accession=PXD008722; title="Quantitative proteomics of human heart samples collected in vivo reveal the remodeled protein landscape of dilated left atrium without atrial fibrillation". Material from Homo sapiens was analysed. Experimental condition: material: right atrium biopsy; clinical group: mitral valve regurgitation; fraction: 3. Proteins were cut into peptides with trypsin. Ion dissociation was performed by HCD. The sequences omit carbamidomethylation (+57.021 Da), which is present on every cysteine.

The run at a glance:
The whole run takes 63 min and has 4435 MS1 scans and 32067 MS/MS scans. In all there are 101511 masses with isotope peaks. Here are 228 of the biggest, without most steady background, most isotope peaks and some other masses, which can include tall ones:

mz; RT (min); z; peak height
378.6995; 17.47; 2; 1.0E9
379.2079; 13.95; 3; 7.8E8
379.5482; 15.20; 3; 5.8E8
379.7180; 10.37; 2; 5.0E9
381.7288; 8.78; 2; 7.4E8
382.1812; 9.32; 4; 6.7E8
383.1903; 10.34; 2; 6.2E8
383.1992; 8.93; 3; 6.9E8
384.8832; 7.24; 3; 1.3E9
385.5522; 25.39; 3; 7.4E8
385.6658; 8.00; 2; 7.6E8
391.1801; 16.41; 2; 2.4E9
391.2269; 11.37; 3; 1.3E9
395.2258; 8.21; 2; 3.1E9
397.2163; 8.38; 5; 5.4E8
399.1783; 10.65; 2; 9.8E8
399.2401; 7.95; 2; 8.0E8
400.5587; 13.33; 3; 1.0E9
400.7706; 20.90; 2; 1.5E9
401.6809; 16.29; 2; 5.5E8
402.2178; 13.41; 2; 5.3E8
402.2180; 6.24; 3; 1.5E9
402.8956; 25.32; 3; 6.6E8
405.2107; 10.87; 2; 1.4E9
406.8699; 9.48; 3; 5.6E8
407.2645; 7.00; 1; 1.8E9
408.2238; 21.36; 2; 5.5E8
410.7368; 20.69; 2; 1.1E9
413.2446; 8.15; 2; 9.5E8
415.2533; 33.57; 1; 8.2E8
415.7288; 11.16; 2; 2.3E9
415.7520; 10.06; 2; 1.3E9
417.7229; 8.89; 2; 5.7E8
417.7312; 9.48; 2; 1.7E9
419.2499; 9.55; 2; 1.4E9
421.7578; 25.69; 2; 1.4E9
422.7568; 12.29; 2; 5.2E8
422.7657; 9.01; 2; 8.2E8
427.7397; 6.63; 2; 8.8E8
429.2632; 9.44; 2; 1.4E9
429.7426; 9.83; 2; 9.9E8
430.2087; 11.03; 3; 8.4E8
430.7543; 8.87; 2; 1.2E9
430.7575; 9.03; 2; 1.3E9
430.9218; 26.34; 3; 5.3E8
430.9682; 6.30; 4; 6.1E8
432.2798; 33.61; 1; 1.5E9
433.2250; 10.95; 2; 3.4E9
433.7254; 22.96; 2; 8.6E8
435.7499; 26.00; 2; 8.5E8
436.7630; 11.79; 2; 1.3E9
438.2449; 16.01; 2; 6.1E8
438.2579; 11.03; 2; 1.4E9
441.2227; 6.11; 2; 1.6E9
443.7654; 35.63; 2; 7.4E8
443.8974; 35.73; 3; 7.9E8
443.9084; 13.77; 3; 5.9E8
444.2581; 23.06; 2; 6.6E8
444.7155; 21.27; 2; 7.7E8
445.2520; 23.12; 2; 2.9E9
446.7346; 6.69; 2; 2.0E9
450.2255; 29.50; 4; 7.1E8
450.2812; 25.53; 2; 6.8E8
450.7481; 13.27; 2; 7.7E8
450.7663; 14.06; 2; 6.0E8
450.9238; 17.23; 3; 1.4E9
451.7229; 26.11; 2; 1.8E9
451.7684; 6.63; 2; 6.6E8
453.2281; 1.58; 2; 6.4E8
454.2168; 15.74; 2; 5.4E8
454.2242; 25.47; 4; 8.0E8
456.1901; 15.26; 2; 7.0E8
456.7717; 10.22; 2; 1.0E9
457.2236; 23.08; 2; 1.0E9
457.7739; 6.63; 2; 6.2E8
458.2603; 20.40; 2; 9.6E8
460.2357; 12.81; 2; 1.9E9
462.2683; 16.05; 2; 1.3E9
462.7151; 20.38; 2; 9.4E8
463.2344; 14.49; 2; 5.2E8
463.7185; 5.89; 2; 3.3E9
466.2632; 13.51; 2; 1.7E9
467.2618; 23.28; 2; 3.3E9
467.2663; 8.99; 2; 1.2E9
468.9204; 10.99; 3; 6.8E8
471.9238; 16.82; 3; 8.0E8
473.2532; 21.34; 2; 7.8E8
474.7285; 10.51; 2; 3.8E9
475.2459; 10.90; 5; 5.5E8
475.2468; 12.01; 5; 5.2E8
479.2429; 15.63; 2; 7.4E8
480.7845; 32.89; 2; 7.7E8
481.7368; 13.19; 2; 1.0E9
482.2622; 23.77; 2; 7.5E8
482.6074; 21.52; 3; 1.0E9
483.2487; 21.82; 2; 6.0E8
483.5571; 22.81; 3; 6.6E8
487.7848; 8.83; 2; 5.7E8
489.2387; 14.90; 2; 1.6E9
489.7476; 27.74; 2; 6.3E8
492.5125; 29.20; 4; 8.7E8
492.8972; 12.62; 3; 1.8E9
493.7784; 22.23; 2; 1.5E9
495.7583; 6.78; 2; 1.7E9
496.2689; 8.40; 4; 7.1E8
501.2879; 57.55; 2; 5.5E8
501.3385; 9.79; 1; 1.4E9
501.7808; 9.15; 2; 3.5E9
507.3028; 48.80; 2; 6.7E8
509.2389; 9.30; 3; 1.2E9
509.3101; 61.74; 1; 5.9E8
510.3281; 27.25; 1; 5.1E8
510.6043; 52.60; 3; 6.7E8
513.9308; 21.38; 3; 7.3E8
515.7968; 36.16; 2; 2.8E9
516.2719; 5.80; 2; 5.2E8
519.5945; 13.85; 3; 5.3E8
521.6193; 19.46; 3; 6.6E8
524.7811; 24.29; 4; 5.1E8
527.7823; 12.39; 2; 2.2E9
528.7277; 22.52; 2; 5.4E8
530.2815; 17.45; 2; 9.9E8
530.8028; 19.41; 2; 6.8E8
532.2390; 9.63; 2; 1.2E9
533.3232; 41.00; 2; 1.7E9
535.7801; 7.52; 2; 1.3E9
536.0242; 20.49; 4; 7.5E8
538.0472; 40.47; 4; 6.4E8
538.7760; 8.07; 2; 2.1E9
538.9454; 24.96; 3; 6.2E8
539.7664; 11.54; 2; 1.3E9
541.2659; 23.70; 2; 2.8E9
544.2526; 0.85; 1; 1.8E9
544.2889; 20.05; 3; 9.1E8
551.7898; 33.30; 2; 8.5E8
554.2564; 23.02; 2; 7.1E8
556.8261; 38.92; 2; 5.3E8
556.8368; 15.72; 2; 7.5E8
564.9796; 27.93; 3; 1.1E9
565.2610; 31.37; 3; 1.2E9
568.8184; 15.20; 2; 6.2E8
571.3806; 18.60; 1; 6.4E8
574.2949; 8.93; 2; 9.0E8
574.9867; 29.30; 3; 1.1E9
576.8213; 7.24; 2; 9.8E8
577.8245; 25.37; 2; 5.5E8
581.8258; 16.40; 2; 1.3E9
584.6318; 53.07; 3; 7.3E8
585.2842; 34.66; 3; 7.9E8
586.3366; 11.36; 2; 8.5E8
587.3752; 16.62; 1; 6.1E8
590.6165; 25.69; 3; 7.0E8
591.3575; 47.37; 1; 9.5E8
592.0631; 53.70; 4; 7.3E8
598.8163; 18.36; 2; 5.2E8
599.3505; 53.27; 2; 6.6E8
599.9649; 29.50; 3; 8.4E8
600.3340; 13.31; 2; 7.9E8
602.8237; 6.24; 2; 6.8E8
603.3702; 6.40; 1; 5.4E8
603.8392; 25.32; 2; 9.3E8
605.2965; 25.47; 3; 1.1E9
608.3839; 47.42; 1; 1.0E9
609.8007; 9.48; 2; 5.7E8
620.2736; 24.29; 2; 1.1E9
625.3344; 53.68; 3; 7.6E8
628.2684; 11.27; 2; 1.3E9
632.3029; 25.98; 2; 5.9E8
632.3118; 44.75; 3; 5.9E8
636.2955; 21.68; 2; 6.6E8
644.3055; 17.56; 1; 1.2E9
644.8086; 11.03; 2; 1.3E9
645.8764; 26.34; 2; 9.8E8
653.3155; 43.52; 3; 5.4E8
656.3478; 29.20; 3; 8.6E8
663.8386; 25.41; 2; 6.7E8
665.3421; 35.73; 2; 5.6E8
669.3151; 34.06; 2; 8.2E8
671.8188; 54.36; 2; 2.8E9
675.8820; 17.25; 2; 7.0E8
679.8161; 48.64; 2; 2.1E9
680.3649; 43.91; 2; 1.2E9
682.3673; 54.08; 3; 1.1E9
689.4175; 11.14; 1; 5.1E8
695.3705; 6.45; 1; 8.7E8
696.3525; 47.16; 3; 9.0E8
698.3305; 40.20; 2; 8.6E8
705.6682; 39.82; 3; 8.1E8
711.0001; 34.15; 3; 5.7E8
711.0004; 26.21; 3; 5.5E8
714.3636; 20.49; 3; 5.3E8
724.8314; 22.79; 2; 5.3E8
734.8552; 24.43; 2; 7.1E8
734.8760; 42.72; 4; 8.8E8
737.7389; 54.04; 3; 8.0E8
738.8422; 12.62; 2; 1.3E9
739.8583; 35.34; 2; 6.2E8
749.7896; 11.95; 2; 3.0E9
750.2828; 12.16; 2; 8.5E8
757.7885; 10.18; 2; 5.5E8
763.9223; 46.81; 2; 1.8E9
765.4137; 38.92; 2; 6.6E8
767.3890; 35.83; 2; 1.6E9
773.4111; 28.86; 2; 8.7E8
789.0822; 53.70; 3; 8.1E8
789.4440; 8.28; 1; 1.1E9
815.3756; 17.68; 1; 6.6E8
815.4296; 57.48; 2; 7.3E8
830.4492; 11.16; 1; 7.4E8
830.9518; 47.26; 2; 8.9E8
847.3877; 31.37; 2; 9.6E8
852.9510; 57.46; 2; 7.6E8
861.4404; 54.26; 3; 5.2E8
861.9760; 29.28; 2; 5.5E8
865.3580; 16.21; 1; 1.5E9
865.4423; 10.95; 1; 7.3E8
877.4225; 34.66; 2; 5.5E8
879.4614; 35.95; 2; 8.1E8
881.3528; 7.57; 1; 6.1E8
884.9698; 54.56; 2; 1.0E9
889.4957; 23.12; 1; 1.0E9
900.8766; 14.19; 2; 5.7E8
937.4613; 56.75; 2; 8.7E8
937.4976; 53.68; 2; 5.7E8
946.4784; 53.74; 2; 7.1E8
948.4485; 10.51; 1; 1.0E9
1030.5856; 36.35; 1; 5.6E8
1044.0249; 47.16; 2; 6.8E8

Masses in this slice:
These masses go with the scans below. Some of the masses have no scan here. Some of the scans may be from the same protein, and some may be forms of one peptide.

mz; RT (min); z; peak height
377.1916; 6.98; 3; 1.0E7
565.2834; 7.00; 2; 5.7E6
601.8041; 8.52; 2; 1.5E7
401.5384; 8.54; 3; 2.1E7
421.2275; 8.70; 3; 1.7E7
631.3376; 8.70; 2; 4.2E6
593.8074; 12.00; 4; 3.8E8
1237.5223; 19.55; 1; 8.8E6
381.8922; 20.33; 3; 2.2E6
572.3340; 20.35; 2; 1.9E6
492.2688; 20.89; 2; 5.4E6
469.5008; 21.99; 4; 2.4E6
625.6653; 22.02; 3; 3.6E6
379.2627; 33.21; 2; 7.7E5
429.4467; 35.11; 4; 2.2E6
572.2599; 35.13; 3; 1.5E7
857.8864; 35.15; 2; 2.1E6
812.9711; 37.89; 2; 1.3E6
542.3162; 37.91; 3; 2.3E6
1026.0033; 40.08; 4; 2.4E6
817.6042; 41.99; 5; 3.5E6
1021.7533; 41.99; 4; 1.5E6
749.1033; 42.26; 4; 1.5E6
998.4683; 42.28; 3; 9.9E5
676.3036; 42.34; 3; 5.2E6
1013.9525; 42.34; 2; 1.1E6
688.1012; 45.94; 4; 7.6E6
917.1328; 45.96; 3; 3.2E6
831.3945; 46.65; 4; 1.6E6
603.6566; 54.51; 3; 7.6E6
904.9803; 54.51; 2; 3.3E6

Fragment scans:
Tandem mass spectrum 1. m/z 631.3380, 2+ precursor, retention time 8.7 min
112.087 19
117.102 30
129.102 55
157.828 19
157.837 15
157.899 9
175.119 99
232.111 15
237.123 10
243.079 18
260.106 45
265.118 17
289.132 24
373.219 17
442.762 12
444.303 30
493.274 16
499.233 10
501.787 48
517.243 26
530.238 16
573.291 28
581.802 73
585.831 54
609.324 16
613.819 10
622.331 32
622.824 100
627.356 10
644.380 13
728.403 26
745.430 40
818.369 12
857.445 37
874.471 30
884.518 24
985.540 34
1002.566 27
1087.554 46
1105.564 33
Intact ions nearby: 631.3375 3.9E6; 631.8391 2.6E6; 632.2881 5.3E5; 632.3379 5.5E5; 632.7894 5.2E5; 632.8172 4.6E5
Marked peaks:
| m/z | ion |
|---|---|
| 175.12 | y1 +R |
| 444.30 | y3 +IR |
| 644.38 | y5 +AE |
| 745.43 | y6 +T |
| 373.22 | y6²⁺ |
| 874.47 | y7 +E |
| 1002.57 | y8 +K |
| 501.79 | y8²⁺ |
| 581.80 | y9²⁺ +C |
| 260.11 | b2 +VC |
| 517.24 | b4 +KE |
| 818.37 | b7 +TAE |
| 1087.55 | b9 +IR |
| 627.36 | y5-NH3 |
| 728.40 | y6-NH3 |
| 857.45 | y7-NH3 |
| 985.54 | y8-NH3 |
| 493.27 | y8-NH3²⁺ |
| 573.29 | y9-NH3²⁺ |
| 499.23 | b4-H2O |
| 232.11 | a2 |
| 622.33 | precursor-H2O²⁺ |
| 622.82 | precursor-NH3²⁺ |
| 289.13 | int. CK |
| 112.09 | imm R-NH3 |
First choice: VCKETAEIRR
Confidence in the match: 99%
Protein: Large ribosomal subunit protein bL32m (MRPL32, Q9BYC8)

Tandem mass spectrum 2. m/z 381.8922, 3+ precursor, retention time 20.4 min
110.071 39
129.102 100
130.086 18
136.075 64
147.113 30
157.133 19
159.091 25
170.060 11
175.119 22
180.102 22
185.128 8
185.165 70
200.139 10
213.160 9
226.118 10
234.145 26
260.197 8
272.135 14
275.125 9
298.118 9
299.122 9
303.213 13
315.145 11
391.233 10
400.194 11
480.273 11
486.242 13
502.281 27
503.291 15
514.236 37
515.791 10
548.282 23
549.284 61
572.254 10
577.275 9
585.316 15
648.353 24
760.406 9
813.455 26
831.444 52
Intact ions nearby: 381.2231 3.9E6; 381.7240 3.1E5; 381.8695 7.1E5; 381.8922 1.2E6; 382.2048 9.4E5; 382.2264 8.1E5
Marked peaks:
| m/z | ion |
|---|---|
| 147.11 | y1 +K |
| 260.20 | y2 +I |
| 760.41 | y6 |
| 831.44 | y7 +A |
| 480.27 | y8²⁺ +K |
| 515.79 | y9²⁺ +A |
| 185.13 | b2 +IA |
| 129.10 | y1-H2O |
| 130.09 | y1-NH3 |
| 157.13 | a2 |
First choice: IAKAEEELIK
Confidence in the match: 99%
Protein: Isoform IIB of Myc box-dependent-interacting protein 1 (BIN1, O00499-2) (or a close relative)

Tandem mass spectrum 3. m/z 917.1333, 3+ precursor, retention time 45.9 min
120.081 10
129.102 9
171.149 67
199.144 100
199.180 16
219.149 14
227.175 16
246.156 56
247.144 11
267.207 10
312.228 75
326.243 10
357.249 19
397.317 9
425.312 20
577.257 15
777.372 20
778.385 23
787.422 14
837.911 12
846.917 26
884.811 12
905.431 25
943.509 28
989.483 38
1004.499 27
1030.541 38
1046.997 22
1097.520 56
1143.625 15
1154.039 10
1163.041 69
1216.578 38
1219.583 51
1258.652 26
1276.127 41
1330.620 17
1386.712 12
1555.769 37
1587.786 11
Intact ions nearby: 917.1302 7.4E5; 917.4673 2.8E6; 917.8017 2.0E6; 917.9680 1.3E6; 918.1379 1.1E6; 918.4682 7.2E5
Marked peaks:
| m/z | ion |
|---|---|
| 246.16 | y2 +AR |
| 577.26 | y5 +SED |
| 777.37 | y7 +SI |
| 905.43 | y8 +Q |
| 1004.50 | y9 +V |
| 1216.58 | y11 +PD |
| 1330.62 | y12 +N |
| 1555.77 | y14 +PK |
| 778.39 | y14²⁺ |
| 846.92 | y15²⁺ +H |
| 989.48 | y18²⁺ +GID |
| 1047.00 | y19²⁺ +D |
| 1097.52 | y20²⁺ +T |
| 1163.04 | y21²⁺ +M |
| 1219.58 | y22²⁺ +L |
| 1276.13 | y23²⁺ +L |
| 199.14 | b2 +VV |
| 312.23 | b3 +L |
| 425.31 | b4 +L |
| 837.91 | y15-H2O²⁺ |
| 1154.04 | y21-H2O²⁺ |
| 171.15 | a2 |
| 397.32 | a4 |
| 199.18 | int. LL-CO |
| 227.18 | int. LL |
| 326.24 | int. VLL |
First choice: VVLLMTDGIDHPKNPDVQSISEDAR
Confidence in the match: 99%
Protein: Collagen alpha-1(XXVIII) chain (COL28A1, Q2UY09)

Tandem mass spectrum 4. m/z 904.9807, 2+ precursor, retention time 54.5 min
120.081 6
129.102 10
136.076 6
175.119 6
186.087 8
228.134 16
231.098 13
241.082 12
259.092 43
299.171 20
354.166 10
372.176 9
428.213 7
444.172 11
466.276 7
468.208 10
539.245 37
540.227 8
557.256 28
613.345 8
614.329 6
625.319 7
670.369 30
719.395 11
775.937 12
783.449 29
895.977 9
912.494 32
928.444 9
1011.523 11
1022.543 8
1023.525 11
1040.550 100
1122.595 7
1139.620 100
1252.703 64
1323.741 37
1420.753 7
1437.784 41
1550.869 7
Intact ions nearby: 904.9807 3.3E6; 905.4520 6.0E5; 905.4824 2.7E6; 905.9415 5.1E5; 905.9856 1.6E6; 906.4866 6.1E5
Marked peaks:
| m/z | ion |
|---|---|
| 466.28 | y3 +YRK |
| 613.35 | y4 +F |
| 670.37 | y5 +G |
| 783.45 | y6 +L |
| 912.49 | y7 +E |
| 1040.55 | y8 +Q |
| 1139.62 | y9 +V |
| 1252.70 | y10 +L |
| 1323.74 | y11 +A |
| 1437.78 | y12 +N |
| 719.40 | y12²⁺ |
| 1550.87 | y13 +I |
| 775.94 | y13²⁺ |
| 259.09 | b2 +EE |
| 372.18 | b3 +I |
| 557.26 | b5 +NA |
| 129.10 | y1-H2O |
| 1022.54 | y8-H2O |
| 1023.53 | y8-NH3 |
| 1122.60 | y9-NH3 |
| 1420.75 | y12-NH3 |
| 241.08 | b2-H2O |
| 354.17 | b3-H2O |
| 468.21 | b4-H2O |
| 539.25 | b5-H2O |
| 540.23 | b5-NH3 |
| 231.10 | a2 |
| 895.98 | precursor-H2O²⁺ |
| 186.09 | int. NA |
| 228.13 | int. IN |
| 299.17 | int. INA |
| 428.21 | int. EINA |
| 120.08 | imm F |
| 136.08 | imm Y |
First choice: EEINALVQELGFYRK
Confidence in the match: 99%
Protein: Selenoprotein M (SELENOM, Q8WWX9)

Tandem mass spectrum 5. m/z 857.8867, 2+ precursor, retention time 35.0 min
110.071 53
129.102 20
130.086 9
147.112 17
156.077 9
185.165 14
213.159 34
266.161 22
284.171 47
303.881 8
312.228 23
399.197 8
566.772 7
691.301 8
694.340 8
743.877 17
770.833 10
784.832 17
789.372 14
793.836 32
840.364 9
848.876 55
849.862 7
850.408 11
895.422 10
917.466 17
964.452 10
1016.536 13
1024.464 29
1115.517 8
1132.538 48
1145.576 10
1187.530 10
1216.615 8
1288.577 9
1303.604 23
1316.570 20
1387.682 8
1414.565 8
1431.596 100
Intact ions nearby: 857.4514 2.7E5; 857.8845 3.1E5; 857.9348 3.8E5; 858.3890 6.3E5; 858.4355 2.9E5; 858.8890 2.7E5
Marked peaks:
| m/z | ion |
|---|---|
| 147.11 | y1 +K |
| 284.17 | y2 +H |
| 399.20 | y3 +D |
| 691.30 | y5 +YE |
| 895.42 | b7 |
| 1024.46 | b8 +E |
| 1187.53 | b9 +Y |
| 1316.57 | b10 +E |
| 1431.60 | b11 +D |
| 784.83 | b12²⁺ +H |
| 129.10 | y1-H2O |
| 130.09 | y1-NH3 |
| 266.16 | y2-H2O |
| 1414.57 | b11-NH3 |
| 1288.58 | a10 |
| 848.88 | precursor-H2O²⁺ |
| 110.07 | imm H |
First choice: NRGFCFLEYEDHK
Confidence in the match: 98%
Protein: Heterogeneous nuclear ribonucleoprotein R (HNRNPR, O43390) (or a close relative)
Probably co-isolated: LDVGNAEVKLEEENR (2+, m/z 857.93): y6 789.37, y7 917.47, y8 1016.54, y9 1145.58, y10 1216.62, y12 1387.68

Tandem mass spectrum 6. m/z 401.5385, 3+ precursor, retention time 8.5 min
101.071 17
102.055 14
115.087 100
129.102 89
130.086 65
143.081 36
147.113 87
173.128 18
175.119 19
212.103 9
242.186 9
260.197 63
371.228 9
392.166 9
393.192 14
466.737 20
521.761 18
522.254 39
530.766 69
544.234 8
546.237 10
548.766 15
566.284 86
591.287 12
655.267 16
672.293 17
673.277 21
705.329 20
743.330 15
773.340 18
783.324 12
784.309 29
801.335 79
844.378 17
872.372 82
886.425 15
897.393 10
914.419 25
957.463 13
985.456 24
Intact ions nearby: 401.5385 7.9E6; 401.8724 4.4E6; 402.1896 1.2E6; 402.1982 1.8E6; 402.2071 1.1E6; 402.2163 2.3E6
Marked peaks:
| m/z | ion |
|---|---|
| 147.11 | y1 +K |
| 260.20 | y2 +L |
| 466.74 | y7²⁺ |
| 530.77 | y8²⁺ +Q |
| 566.28 | y9²⁺ +A |
| 143.08 | b2 +AA |
| 129.10 | y1-H2O |
| 130.09 | y1-NH3 |
| 242.19 | y2-H2O |
| 371.23 | y3-H2O |
| 521.76 | y8-H2O²⁺ |
| 522.25 | y8-NH3²⁺ |
| 115.09 | a2 |
| 544.23 | int. EREE |
| 101.07 | imm Q |
| 102.06 | imm E |
First choice: AAQEREEELK
Confidence in the match: 99%
Protein: PALM2-AKAP2 fusion protein (PALM2AKAP2, Q9Y2D5)

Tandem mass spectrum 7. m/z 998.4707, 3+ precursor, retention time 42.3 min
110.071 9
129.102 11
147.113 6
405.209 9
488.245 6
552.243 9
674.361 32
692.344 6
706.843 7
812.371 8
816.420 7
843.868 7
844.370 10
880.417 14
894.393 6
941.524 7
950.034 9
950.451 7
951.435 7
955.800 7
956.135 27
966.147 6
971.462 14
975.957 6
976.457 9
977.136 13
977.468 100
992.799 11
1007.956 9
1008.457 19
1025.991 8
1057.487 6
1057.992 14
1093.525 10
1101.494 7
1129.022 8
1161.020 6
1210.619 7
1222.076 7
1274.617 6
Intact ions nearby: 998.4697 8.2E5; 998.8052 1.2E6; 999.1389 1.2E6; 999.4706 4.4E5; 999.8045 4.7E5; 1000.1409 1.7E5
Marked peaks:
| m/z | ion |
|---|---|
| 147.11 | y1 +K |
| 405.21 | y4 +GSN |
| 552.24 | y5 +M[+15.9949] |
| 880.42 | y8 +SLQ |
| 1093.53 | y10 +NV |
| 674.36 | b5 |
| 941.52 | b8 +PGL |
| 1274.62 | b11 +GM[+15.9949]E |
| 843.87 | b14²⁺ +HCD |
| 894.39 | b15²⁺ +T |
| 1007.96 | b17²⁺ +LN |
| 1057.49 | b18²⁺ +V |
| 129.10 | y1-H2O |
| 488.25 | y5-CH4SO |
| 816.42 | y8-CH4SO |
| 1210.62 | b11-CH4SO |
| 977.14 | precursor-CH4SO³⁺ |
| 992.80 | precursor-NH3³⁺ |
| 110.07 | imm H |
| 844.37 | b14²⁺ isotope |
| 1008.46 | b17²⁺ isotope |
First choice: RQIFEPGLGM[+15.9949]EHCDTLNVSLQM[+15.9949]GSNK
Confidence in the match: 90%
Protein: Calponin-1 (CNN1, P51911)

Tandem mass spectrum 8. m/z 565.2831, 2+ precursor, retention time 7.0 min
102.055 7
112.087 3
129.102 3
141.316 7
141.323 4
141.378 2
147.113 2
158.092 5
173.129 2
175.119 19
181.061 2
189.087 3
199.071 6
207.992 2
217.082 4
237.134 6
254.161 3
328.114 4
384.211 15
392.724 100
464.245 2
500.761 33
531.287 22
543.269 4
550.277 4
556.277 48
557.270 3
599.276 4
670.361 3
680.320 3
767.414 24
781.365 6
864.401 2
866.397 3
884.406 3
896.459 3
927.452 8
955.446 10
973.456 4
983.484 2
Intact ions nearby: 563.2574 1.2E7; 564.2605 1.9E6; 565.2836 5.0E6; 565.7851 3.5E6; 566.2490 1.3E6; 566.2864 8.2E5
Marked peaks:
| m/z | ion |
|---|---|
| 175.12 | y1 +R |
| 531.29 | y5 |
| 392.72 | y7²⁺ +PR |
| 500.76 | y9²⁺ +SE |
| 217.08 | b2 +ES |
| 599.28 | b5 +EPR |
| 884.41 | b8 +PTS |
| 955.45 | b9 +A |
| 158.09 | y1-NH3 |
| 670.36 | y6-NH3 |
| 767.41 | y7-NH3 |
| 384.21 | y7-NH3²⁺ |
| 896.46 | y8-NH3 |
| 983.48 | y9-NH3 |
| 199.07 | b2-H2O |
| 328.11 | b3-H2O |
| 866.40 | b8-H2O |
| 102.06 | a1 |
| 189.09 | a2 |
| 927.45 | a9 |
| 556.28 | precursor-H2O²⁺ |
| 254.16 | int. PR |
| 112.09 | imm R-NH3 |
First choice: ESEPRPTSAR
Confidence in the match: 99%
Protein: Enoyl-CoA hydratase domain-containing protein 3, mitochondrial (ECHDC3, Q96DC8)

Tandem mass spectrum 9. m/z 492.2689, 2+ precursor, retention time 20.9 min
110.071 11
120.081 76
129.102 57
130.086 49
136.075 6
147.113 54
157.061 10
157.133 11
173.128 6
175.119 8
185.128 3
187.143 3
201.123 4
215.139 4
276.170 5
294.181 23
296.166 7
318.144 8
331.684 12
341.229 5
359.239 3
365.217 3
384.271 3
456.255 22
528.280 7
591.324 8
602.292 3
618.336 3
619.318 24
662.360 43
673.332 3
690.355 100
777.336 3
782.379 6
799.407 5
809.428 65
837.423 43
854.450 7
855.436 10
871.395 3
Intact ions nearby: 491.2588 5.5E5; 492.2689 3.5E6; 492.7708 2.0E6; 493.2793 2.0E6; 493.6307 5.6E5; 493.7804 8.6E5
Marked peaks:
| m/z | ion |
|---|---|
| 147.11 | y1 +K |
| 294.18 | y2 +F |
| 365.22 | y3 +A |
| 528.28 | y4 +Y |
| 799.41 | y6 +RD |
| 185.13 | b2 +AI |
| 341.23 | b3 +R |
| 456.26 | b4 +D |
| 619.32 | b5 +Y |
| 690.36 | b6 +A |
| 837.42 | b7 +F |
| 129.10 | y1-H2O |
| 130.09 | y1-NH3 |
| 276.17 | y2-H2O |
| 782.38 | y6-NH3 |
| 602.29 | b5-NH3 |
| 673.33 | b6-NH3 |
| 157.13 | a2 |
| 591.32 | a5 |
| 662.36 | a6 |
| 809.43 | a7 |
| 120.08 | imm F |
| 136.08 | imm Y |
First choice: AIRDYAFK
Confidence in the match: 99%
Protein: 1-phosphatidylinositol 4,5-bisphosphate phosphodiesterase delta-1 (PLCD1, P51178)

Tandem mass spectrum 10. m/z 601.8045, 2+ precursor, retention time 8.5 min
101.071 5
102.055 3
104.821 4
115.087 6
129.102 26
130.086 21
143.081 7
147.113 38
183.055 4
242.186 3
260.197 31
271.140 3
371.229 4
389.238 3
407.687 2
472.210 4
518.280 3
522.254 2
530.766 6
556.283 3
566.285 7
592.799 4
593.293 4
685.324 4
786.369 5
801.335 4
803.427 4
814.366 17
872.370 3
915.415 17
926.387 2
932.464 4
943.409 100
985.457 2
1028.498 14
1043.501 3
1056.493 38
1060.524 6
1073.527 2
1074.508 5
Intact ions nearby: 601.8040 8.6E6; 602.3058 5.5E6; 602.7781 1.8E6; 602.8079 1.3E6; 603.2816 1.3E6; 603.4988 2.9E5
The same neutral mass as scan 6, in a different charge state and at about the same time. The peaks in common include that scan's b2, y1, y2, y8²⁺ and y9²⁺.
Marked peaks:
| m/z | ion |
|---|---|
| 147.11 | y1 +K |
| 260.20 | y2 +L |
| 389.24 | y3 +E |
| 518.28 | y4 +E |
| 803.43 | y6 +RE |
| 932.46 | y7 +E |
| 1060.52 | y8 +Q |
| 530.77 | y8²⁺ |
| 566.29 | y9²⁺ +A |
| 143.08 | b2 +AA |
| 271.14 | b3 +Q |
| 556.28 | b5 +ER |
| 685.32 | b6 +E |
| 814.37 | b7 +E |
| 407.69 | b7²⁺ |
| 943.41 | b8 +E |
| 472.21 | b8²⁺ |
| 1056.49 | b9 +L |
| 129.10 | y1-H2O |
| 130.09 | y1-NH3 |
| 242.19 | y2-H2O |
| 371.23 | y3-H2O |
| 1043.50 | y8-NH3 |
| 522.25 | y8-NH3²⁺ |
| 926.39 | b8-NH3 |
| 115.09 | a2 |
| 786.37 | a7 |
| 915.42 | a8 |
| 1028.50 | a9 |
| 592.80 | precursor-H2O²⁺ |
| 593.29 | precursor-NH3²⁺ |
| 101.07 | imm Q |
| 102.06 | imm E |
First choice: AAQEREEELK
Confidence in the match: 99%
Protein: PALM2-AKAP2 fusion protein (PALM2AKAP2, Q9Y2D5)

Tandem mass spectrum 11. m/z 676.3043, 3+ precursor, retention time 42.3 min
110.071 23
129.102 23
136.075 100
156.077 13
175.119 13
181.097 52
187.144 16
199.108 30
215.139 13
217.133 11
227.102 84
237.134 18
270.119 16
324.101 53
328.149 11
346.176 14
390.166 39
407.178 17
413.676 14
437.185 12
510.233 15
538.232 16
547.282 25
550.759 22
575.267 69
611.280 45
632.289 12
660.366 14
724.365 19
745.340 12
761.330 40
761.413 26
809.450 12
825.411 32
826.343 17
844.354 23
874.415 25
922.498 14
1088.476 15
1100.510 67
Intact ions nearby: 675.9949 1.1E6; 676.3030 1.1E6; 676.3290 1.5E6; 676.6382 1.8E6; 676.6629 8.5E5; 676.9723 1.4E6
Marked peaks:
| m/z | ion |
|---|---|
| 156.08 | y1 +H |
| 270.12 | y2 +N |
| 407.18 | y3 +H |
| 575.27 | y5 +PA |
| 761.33 | y7 +GE |
| 874.42 | y8 +L |
| 1100.51 | y10 +PE |
| 550.76 | y10²⁺ |
| 632.29 | y11²⁺ +Y |
| 745.34 | y13²⁺ +PE |
| 324.10 | b2 +YC |
| 437.19 | b3 +L |
| 538.23 | b4 +T |
| 181.10 | int. TP-H2O |
| 187.14 | int. LT-CO |
| 199.11 | int. TP |
| 215.14 | int. LT |
| 227.10 | int. PE |
| 328.15 | int. TPE |
| 390.17 | int. PEY |
| 110.07 | imm H |
| 136.08 | imm Y |
First choice: YCLTPEYPELGEPAHNH
Confidence in the match: 99%
Protein: Calponin-1 (CNN1, P51911)

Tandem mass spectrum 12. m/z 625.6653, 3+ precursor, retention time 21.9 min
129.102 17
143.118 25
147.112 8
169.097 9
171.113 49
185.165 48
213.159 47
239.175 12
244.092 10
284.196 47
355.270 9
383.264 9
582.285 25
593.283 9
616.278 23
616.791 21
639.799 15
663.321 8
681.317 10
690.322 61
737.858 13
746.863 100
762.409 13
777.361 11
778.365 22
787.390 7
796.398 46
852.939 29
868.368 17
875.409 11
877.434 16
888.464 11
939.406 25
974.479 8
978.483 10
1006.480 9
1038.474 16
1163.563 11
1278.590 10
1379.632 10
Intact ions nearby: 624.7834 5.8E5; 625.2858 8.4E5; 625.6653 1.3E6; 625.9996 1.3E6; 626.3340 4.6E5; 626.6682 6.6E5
Marked peaks:
| m/z | ion |
|---|---|
| 147.11 | y1 +K |
| 762.41 | y6 |
| 877.43 | y7 +D |
| 978.48 | y8 +T |
| 1163.56 | y10 +GQ |
| 582.29 | y10²⁺ |
| 1278.59 | y11 +D |
| 639.80 | y11²⁺ |
| 1379.63 | y12 +T |
| 690.32 | y12²⁺ |
| 746.86 | y13²⁺ +I |
| 796.40 | y14²⁺ +V |
| 852.94 | y15²⁺ +L |
| 888.46 | y16²⁺ +A |
| 171.11 | b2 +VA |
| 284.20 | b3 +L |
| 383.26 | b4 +V |
| 129.10 | y1-H2O |
| 681.32 | y12-H2O²⁺ |
| 737.86 | y13-H2O²⁺ |
| 787.39 | y14-H2O²⁺ |
| 143.12 | a2 |
| 355.27 | a4 |
| 185.17 | int. LV-CO |
| 213.16 | int. LV |
First choice: VALVITDGQTDSRDKEK
Confidence in the match: 99%
Protein: Collagen alpha-1(XXVIII) chain (COL28A1, Q2UY09)

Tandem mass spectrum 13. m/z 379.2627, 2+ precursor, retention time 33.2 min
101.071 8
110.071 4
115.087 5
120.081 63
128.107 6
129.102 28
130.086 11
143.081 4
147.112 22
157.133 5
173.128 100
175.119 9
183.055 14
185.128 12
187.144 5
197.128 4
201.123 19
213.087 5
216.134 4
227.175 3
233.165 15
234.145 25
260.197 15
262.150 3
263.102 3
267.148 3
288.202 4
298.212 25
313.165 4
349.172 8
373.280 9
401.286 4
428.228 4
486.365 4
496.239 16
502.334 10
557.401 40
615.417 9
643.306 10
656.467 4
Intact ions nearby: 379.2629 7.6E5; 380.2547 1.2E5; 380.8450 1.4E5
Marked peaks:
| m/z | ion |
|---|---|
| 147.11 | y1 +K |
| 260.20 | y2 +L |
| 373.28 | y3 +L |
| 486.37 | y4 +I |
| 557.40 | y5 +A |
| 656.47 | y6 +V |
| 201.12 | b2 +TV |
| 129.10 | y1-H2O |
| 130.09 | y1-NH3 |
| 173.13 | a2 |
| 157.13 | int. AI-CO |
| 185.13 | int. AI |
| 227.18 | int. IL |
| 298.21 | int. AIL |
First choice: TVAILLK
Confidence in the match: 99%
Protein: Receptor-type tyrosine-protein phosphatase gamma (PTPRG, P23470)

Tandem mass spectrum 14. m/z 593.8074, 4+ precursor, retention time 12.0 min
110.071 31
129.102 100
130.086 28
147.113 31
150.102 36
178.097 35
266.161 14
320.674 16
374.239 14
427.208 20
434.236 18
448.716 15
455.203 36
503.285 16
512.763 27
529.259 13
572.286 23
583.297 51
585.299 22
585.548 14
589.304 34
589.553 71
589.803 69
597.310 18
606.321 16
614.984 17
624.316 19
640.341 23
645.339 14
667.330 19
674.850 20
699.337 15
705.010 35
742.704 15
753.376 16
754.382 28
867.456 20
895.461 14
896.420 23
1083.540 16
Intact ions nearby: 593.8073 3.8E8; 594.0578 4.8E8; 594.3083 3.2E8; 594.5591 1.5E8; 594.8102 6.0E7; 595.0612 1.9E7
Marked peaks:
| m/z | ion |
|---|---|
| 147.11 | y1 +K |
| 867.46 | y7 |
| 434.24 | y7²⁺ |
| 1083.54 | y9 +SE |
| 129.10 | y1-H2O |
| 130.09 | y1-NH3 |
| 589.30 | precursor-NH3⁴⁺ |
| 589.55 | precursor-NH3⁴⁺ isotope |
| 589.80 | precursor-NH3⁴⁺ 2nd isotope |
First choice: KLSAIPVSAFCNSETKSQFEK at M+1
Confidence in the match: 45%
Protein: Kynurenine--oxoglutarate transaminase 3 (KYAT3, Q6YP21), if the peptide is right

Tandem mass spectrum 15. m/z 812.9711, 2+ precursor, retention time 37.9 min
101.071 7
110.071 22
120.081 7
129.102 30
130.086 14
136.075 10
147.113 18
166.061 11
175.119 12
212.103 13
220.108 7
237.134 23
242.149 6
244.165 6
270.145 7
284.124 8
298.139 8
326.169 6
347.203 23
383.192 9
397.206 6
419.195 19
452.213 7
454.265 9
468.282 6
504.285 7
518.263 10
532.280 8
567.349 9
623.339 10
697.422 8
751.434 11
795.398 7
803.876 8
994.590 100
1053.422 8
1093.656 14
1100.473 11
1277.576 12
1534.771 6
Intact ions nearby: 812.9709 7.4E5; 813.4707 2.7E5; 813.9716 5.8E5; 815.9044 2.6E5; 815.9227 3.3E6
Marked peaks:
| m/z | ion |
|---|---|
| 147.11 | y1 +K |
| 244.17 | y2 +P |
| 697.42 | y6 |
| 994.59 | y9 +PVT |
| 1093.66 | y10 +V |
| 419.20 | b4 |
| 532.28 | b5 +L |
| 129.10 | y1-H2O |
| 130.09 | y1-NH3 |
| 468.28 | b5-CH4SO |
| 567.35 | b6-CH4SO |
| 504.29 | a5 |
| 326.17 | int. PEV |
| 454.27 | int. PEVK |
| 623.34 | int. PVTPEV |
First choice: LSAM[+15.9949]LVPVTPEVKPK
Confidence in the match: 90%
Protein: High mobility group nucleosome-binding domain-containing protein 5 (HMGN5, P82970)

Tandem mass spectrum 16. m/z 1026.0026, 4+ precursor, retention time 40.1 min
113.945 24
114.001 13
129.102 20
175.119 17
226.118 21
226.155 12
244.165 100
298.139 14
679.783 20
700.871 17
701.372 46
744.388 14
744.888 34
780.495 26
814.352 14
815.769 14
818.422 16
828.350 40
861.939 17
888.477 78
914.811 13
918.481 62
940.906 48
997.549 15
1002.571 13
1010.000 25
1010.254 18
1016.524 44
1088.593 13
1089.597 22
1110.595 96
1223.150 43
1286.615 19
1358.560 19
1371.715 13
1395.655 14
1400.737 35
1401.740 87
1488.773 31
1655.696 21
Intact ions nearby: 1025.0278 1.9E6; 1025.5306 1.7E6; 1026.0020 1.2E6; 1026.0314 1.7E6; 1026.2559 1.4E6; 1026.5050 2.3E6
Marked peaks:
| m/z | ion |
|---|---|
| 244.17 | y2 +PK |
| 780.50 | y7 |
| 997.55 | y19²⁺ |
| 1110.60 | y21²⁺ +PE |
| 1223.15 | y23²⁺ +PQ |
| 815.77 | y23³⁺ |
| 1371.72 | y26²⁺ +PEA |
| 914.81 | y26³⁺ |
| 1358.56 | b12 |
| 679.78 | b12²⁺ |
| 1655.70 | b15 +PEA |
| 828.35 | b15²⁺ |
| 940.91 | b17²⁺ +PQ |
| 129.10 | y1-H2O |
| 226.16 | y2-H2O |
| 226.12 | int. GPA |
| 298.14 | int. PEA |
First choice: GCTM[+15.9949]GPHCAEKLPEAPQPEGPATSSSLQEQKPLNVIPK at M+1
Confidence in the match: 55%
Protein: Integrin beta-1-binding protein 2 (ITGB1BP2, Q9UKP3), if the peptide is right

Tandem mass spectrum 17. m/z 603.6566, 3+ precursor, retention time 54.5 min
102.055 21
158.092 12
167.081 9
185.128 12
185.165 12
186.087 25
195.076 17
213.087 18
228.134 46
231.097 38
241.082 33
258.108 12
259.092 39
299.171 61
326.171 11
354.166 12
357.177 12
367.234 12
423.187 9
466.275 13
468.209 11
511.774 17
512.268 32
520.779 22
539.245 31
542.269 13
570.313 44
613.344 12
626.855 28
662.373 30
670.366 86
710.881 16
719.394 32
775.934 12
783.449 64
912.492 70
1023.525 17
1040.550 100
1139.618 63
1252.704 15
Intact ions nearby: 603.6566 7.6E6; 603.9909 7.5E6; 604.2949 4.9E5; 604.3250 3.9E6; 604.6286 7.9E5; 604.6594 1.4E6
The same neutral mass as scan 4, at another charge and at about the same time. Shared peaks include that scan's y5, y6, y7, y8, y9, y10, y12²⁺ and y13²⁺.
Marked peaks:
| m/z | ion |
|---|---|
| 466.28 | y3 +YRK |
| 613.34 | y4 +F |
| 670.37 | y5 +G |
| 783.45 | y6 +L |
| 912.49 | y7 +E |
| 1040.55 | y8 +Q |
| 520.78 | y8²⁺ |
| 1139.62 | y9 +V |
| 570.31 | y9²⁺ |
| 1252.70 | y10 +L |
| 626.86 | y10²⁺ |
| 662.37 | y11²⁺ +A |
| 719.39 | y12²⁺ +N |
| 775.93 | y13²⁺ +I |
| 259.09 | b2 +EE |
| 1023.53 | y8-NH3 |
| 511.77 | y8-H2O²⁺ |
| 512.27 | y8-NH3²⁺ |
| 710.88 | y12-NH3²⁺ |
| 241.08 | b2-H2O |
| 354.17 | b3-H2O |
| 468.21 | b4-H2O |
| 539.25 | b5-H2O |
| 102.06 | a1 |
| 231.10 | a2 |
| 158.09 | int. NA-CO |
| 185.13 | int. AL |
| 186.09 | int. NA |
| 228.13 | int. IN |
| 258.11 | int. QE |
| 299.17 | int. INA |
| 357.18 | int. EIN |
First choice: EEINALVQELGFYRK
Confidence in the match: 99%
Protein: Selenoprotein M (SELENOM, Q8WWX9)

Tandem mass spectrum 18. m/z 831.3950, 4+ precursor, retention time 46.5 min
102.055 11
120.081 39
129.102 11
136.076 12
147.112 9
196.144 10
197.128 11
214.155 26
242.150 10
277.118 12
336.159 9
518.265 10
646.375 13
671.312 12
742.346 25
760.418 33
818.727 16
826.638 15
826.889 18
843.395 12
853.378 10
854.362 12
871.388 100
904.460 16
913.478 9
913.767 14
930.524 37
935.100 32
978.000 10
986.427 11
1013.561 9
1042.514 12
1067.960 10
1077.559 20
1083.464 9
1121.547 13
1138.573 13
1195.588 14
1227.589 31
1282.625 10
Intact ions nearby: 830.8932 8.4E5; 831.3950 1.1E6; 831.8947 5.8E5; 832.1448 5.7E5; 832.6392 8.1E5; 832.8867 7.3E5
Marked peaks:
| m/z | ion |
|---|---|
| 646.38 | y6 |
| 760.42 | y7 +N |
| 904.46 | y9 +GS |
| 242.15 | b2 +QI |
| 518.27 | b4 +FE |
| 935.10 | b25³⁺ |
| 214.16 | a2 |
| 826.64 | precursor-NH3⁴⁺ |
| 102.06 | imm E |
| 120.08 | imm F |
| 826.89 | precursor-NH3⁴⁺ isotope |
First choice: QIFEPGLGMEHCDTLNVSLQM[+15.9949]GSNKGASQR at M+2
Confidence in the match: 25%
Could also be: QIFEP[+15.9949]GLGMEHCDTLNVSLQMGSNKGASQR at M+2 (20%); QIFEPGLGM[+15.9949]EHCDTLNVSLQMGSNKGASQR at M+2 (10%)
Protein: Calponin-1 (CNN1, P51911), if the peptide is right

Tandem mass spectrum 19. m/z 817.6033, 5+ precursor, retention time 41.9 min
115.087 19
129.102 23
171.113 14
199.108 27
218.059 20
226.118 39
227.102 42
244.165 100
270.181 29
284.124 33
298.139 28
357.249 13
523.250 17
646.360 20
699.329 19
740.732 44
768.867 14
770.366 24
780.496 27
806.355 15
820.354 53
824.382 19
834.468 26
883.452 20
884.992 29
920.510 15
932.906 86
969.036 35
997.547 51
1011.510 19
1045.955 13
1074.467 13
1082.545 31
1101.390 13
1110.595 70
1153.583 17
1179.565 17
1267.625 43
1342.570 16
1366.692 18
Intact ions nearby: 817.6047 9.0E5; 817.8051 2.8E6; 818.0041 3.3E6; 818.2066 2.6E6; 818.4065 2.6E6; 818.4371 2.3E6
Marked peaks:
| m/z | ion |
|---|---|
| 244.17 | y2 +PK |
| 357.25 | y3 +I |
| 780.50 | y7 |
| 834.47 | y15²⁺ |
| 884.99 | y16²⁺ +T |
| 920.51 | y17²⁺ +A |
| 969.04 | y18²⁺ +P |
| 646.36 | y18³⁺ |
| 997.55 | y19²⁺ +G |
| 1110.60 | y21²⁺ +PE |
| 740.73 | y21³⁺ |
| 218.06 | b2 +GC |
| 1101.39 | b10 |
| 1342.57 | b12 +KL |
| 820.35 | b15²⁺ +PEA |
| 932.91 | b17²⁺ +PQ |
| 1045.96 | b19²⁺ +PE |
| 1074.47 | b20²⁺ +G |
| 806.36 | b23³⁺ +PAT |
| 129.10 | y1-H2O |
| 199.11 | int. PE-CO |
| 226.12 | int. PQ |
| 227.10 | int. PE |
| 284.12 | int. PEG |
| 298.14 | int. PEA |
| 523.25 | int. PEAPQ |
First choice: GCTMGPHCAEKLPEAPQPEGPATSSSLQEQKPLNVIPK
Confidence in the match: 90%
Protein: Integrin beta-1-binding protein 2 (ITGB1BP2, Q9UKP3)
Probably co-isolated: AVVVNAAQLASYSQSK (2+, m/z 818.44): b2 171.11, b3 270.18, y6 699.33, y7 770.37, y8 883.45, y9 1011.51, y10 1082.55, y11 1153.58, y12 1267.63, y13 1366.69

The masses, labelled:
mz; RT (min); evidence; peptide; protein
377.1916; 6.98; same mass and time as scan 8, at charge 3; ESEPRPTSAR; ECHDC3
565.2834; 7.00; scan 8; ESEPRPTSAR; ECHDC3
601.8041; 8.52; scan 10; AAQEREEELK; PALM2AKAP2
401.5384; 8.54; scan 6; AAQEREEELK; PALM2AKAP2
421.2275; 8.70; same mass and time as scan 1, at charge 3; VCKETAEIRR; MRPL32
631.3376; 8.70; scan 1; VCKETAEIRR; MRPL32
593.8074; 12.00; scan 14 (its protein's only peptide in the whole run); KLSAIPVSAFCNSETKSQFEK at M+1 (only a guess); KYAT3, if the peptide is right (rests on one peptide)
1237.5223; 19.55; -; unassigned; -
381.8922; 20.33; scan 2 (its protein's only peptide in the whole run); IAKAEEELIK; BIN1 (or a close relative) (rests on one peptide)
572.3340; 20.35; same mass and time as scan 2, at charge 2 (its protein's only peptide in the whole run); IAKAEEELIK; BIN1 (or a close relative) (rests on one peptide)
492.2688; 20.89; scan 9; AIRDYAFK; PLCD1
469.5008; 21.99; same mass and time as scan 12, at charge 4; VALVITDGQTDSRDKEK; COL28A1
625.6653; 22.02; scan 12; VALVITDGQTDSRDKEK; COL28A1
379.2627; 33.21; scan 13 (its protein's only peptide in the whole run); TVAILLK; PTPRG (rests on one peptide)
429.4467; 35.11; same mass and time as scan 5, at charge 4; NRGFCFLEYEDHK; HNRNPR (or a close relative)
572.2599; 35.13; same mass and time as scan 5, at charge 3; NRGFCFLEYEDHK; HNRNPR (or a close relative)
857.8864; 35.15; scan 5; NRGFCFLEYEDHK; HNRNPR (or a close relative)
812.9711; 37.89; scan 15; LSAM[+15.9949]LVPVTPEVKPK; HMGN5
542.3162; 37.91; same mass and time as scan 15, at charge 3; LSAM[+15.9949]LVPVTPEVKPK; HMGN5
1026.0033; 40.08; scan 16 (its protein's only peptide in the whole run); GCTM[+15.9949]GPHCAEKLPEAPQPEGPATSSSLQEQKPLNVIPK at M+1 (uncertain); ITGB1BP2, if the peptide is right (rests on one peptide)
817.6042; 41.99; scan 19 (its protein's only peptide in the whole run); GCTMGPHCAEKLPEAPQPEGPATSSSLQEQKPLNVIPK; ITGB1BP2 (rests on one peptide)
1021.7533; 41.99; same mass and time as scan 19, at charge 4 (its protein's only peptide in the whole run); GCTMGPHCAEKLPEAPQPEGPATSSSLQEQKPLNVIPK; ITGB1BP2 (rests on one peptide)
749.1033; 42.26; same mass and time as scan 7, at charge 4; RQIFEPGLGM[+15.9949]EHCDTLNVSLQM[+15.9949]GSNK; CNN1
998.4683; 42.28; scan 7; RQIFEPGLGM[+15.9949]EHCDTLNVSLQM[+15.9949]GSNK; CNN1
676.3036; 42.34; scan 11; YCLTPEYPELGEPAHNH; CNN1
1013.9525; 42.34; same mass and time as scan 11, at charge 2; YCLTPEYPELGEPAHNH; CNN1
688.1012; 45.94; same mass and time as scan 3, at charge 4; VVLLMTDGIDHPKNPDVQSISEDAR; COL28A1
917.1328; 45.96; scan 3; VVLLMTDGIDHPKNPDVQSISEDAR; COL28A1
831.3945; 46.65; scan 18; QIFEPGLGMEHCDTLNVSLQM[+15.9949]GSNKGASQR at M+2 (only a guess); CNN1, if the peptide is right
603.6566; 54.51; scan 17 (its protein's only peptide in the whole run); EEINALVQELGFYRK; SELENOM (rests on one peptide)
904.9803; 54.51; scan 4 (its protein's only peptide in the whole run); EEINALVQELGFYRK; SELENOM (rests on one peptide)

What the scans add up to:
- Scans 3 and 12: 2 peptides of Collagen alpha-1(XXVIII) chain (COL28A1, Q2UY09). These scans cover residues 155-179 and 898-914 of its 1125 residues.
- Scans 7 and 11: 2 peptides of Calponin-1 (CNN1, P51911). These scans cover residues 226-251 and 272-288 of its 297 residues. Scan 18 may belong here too.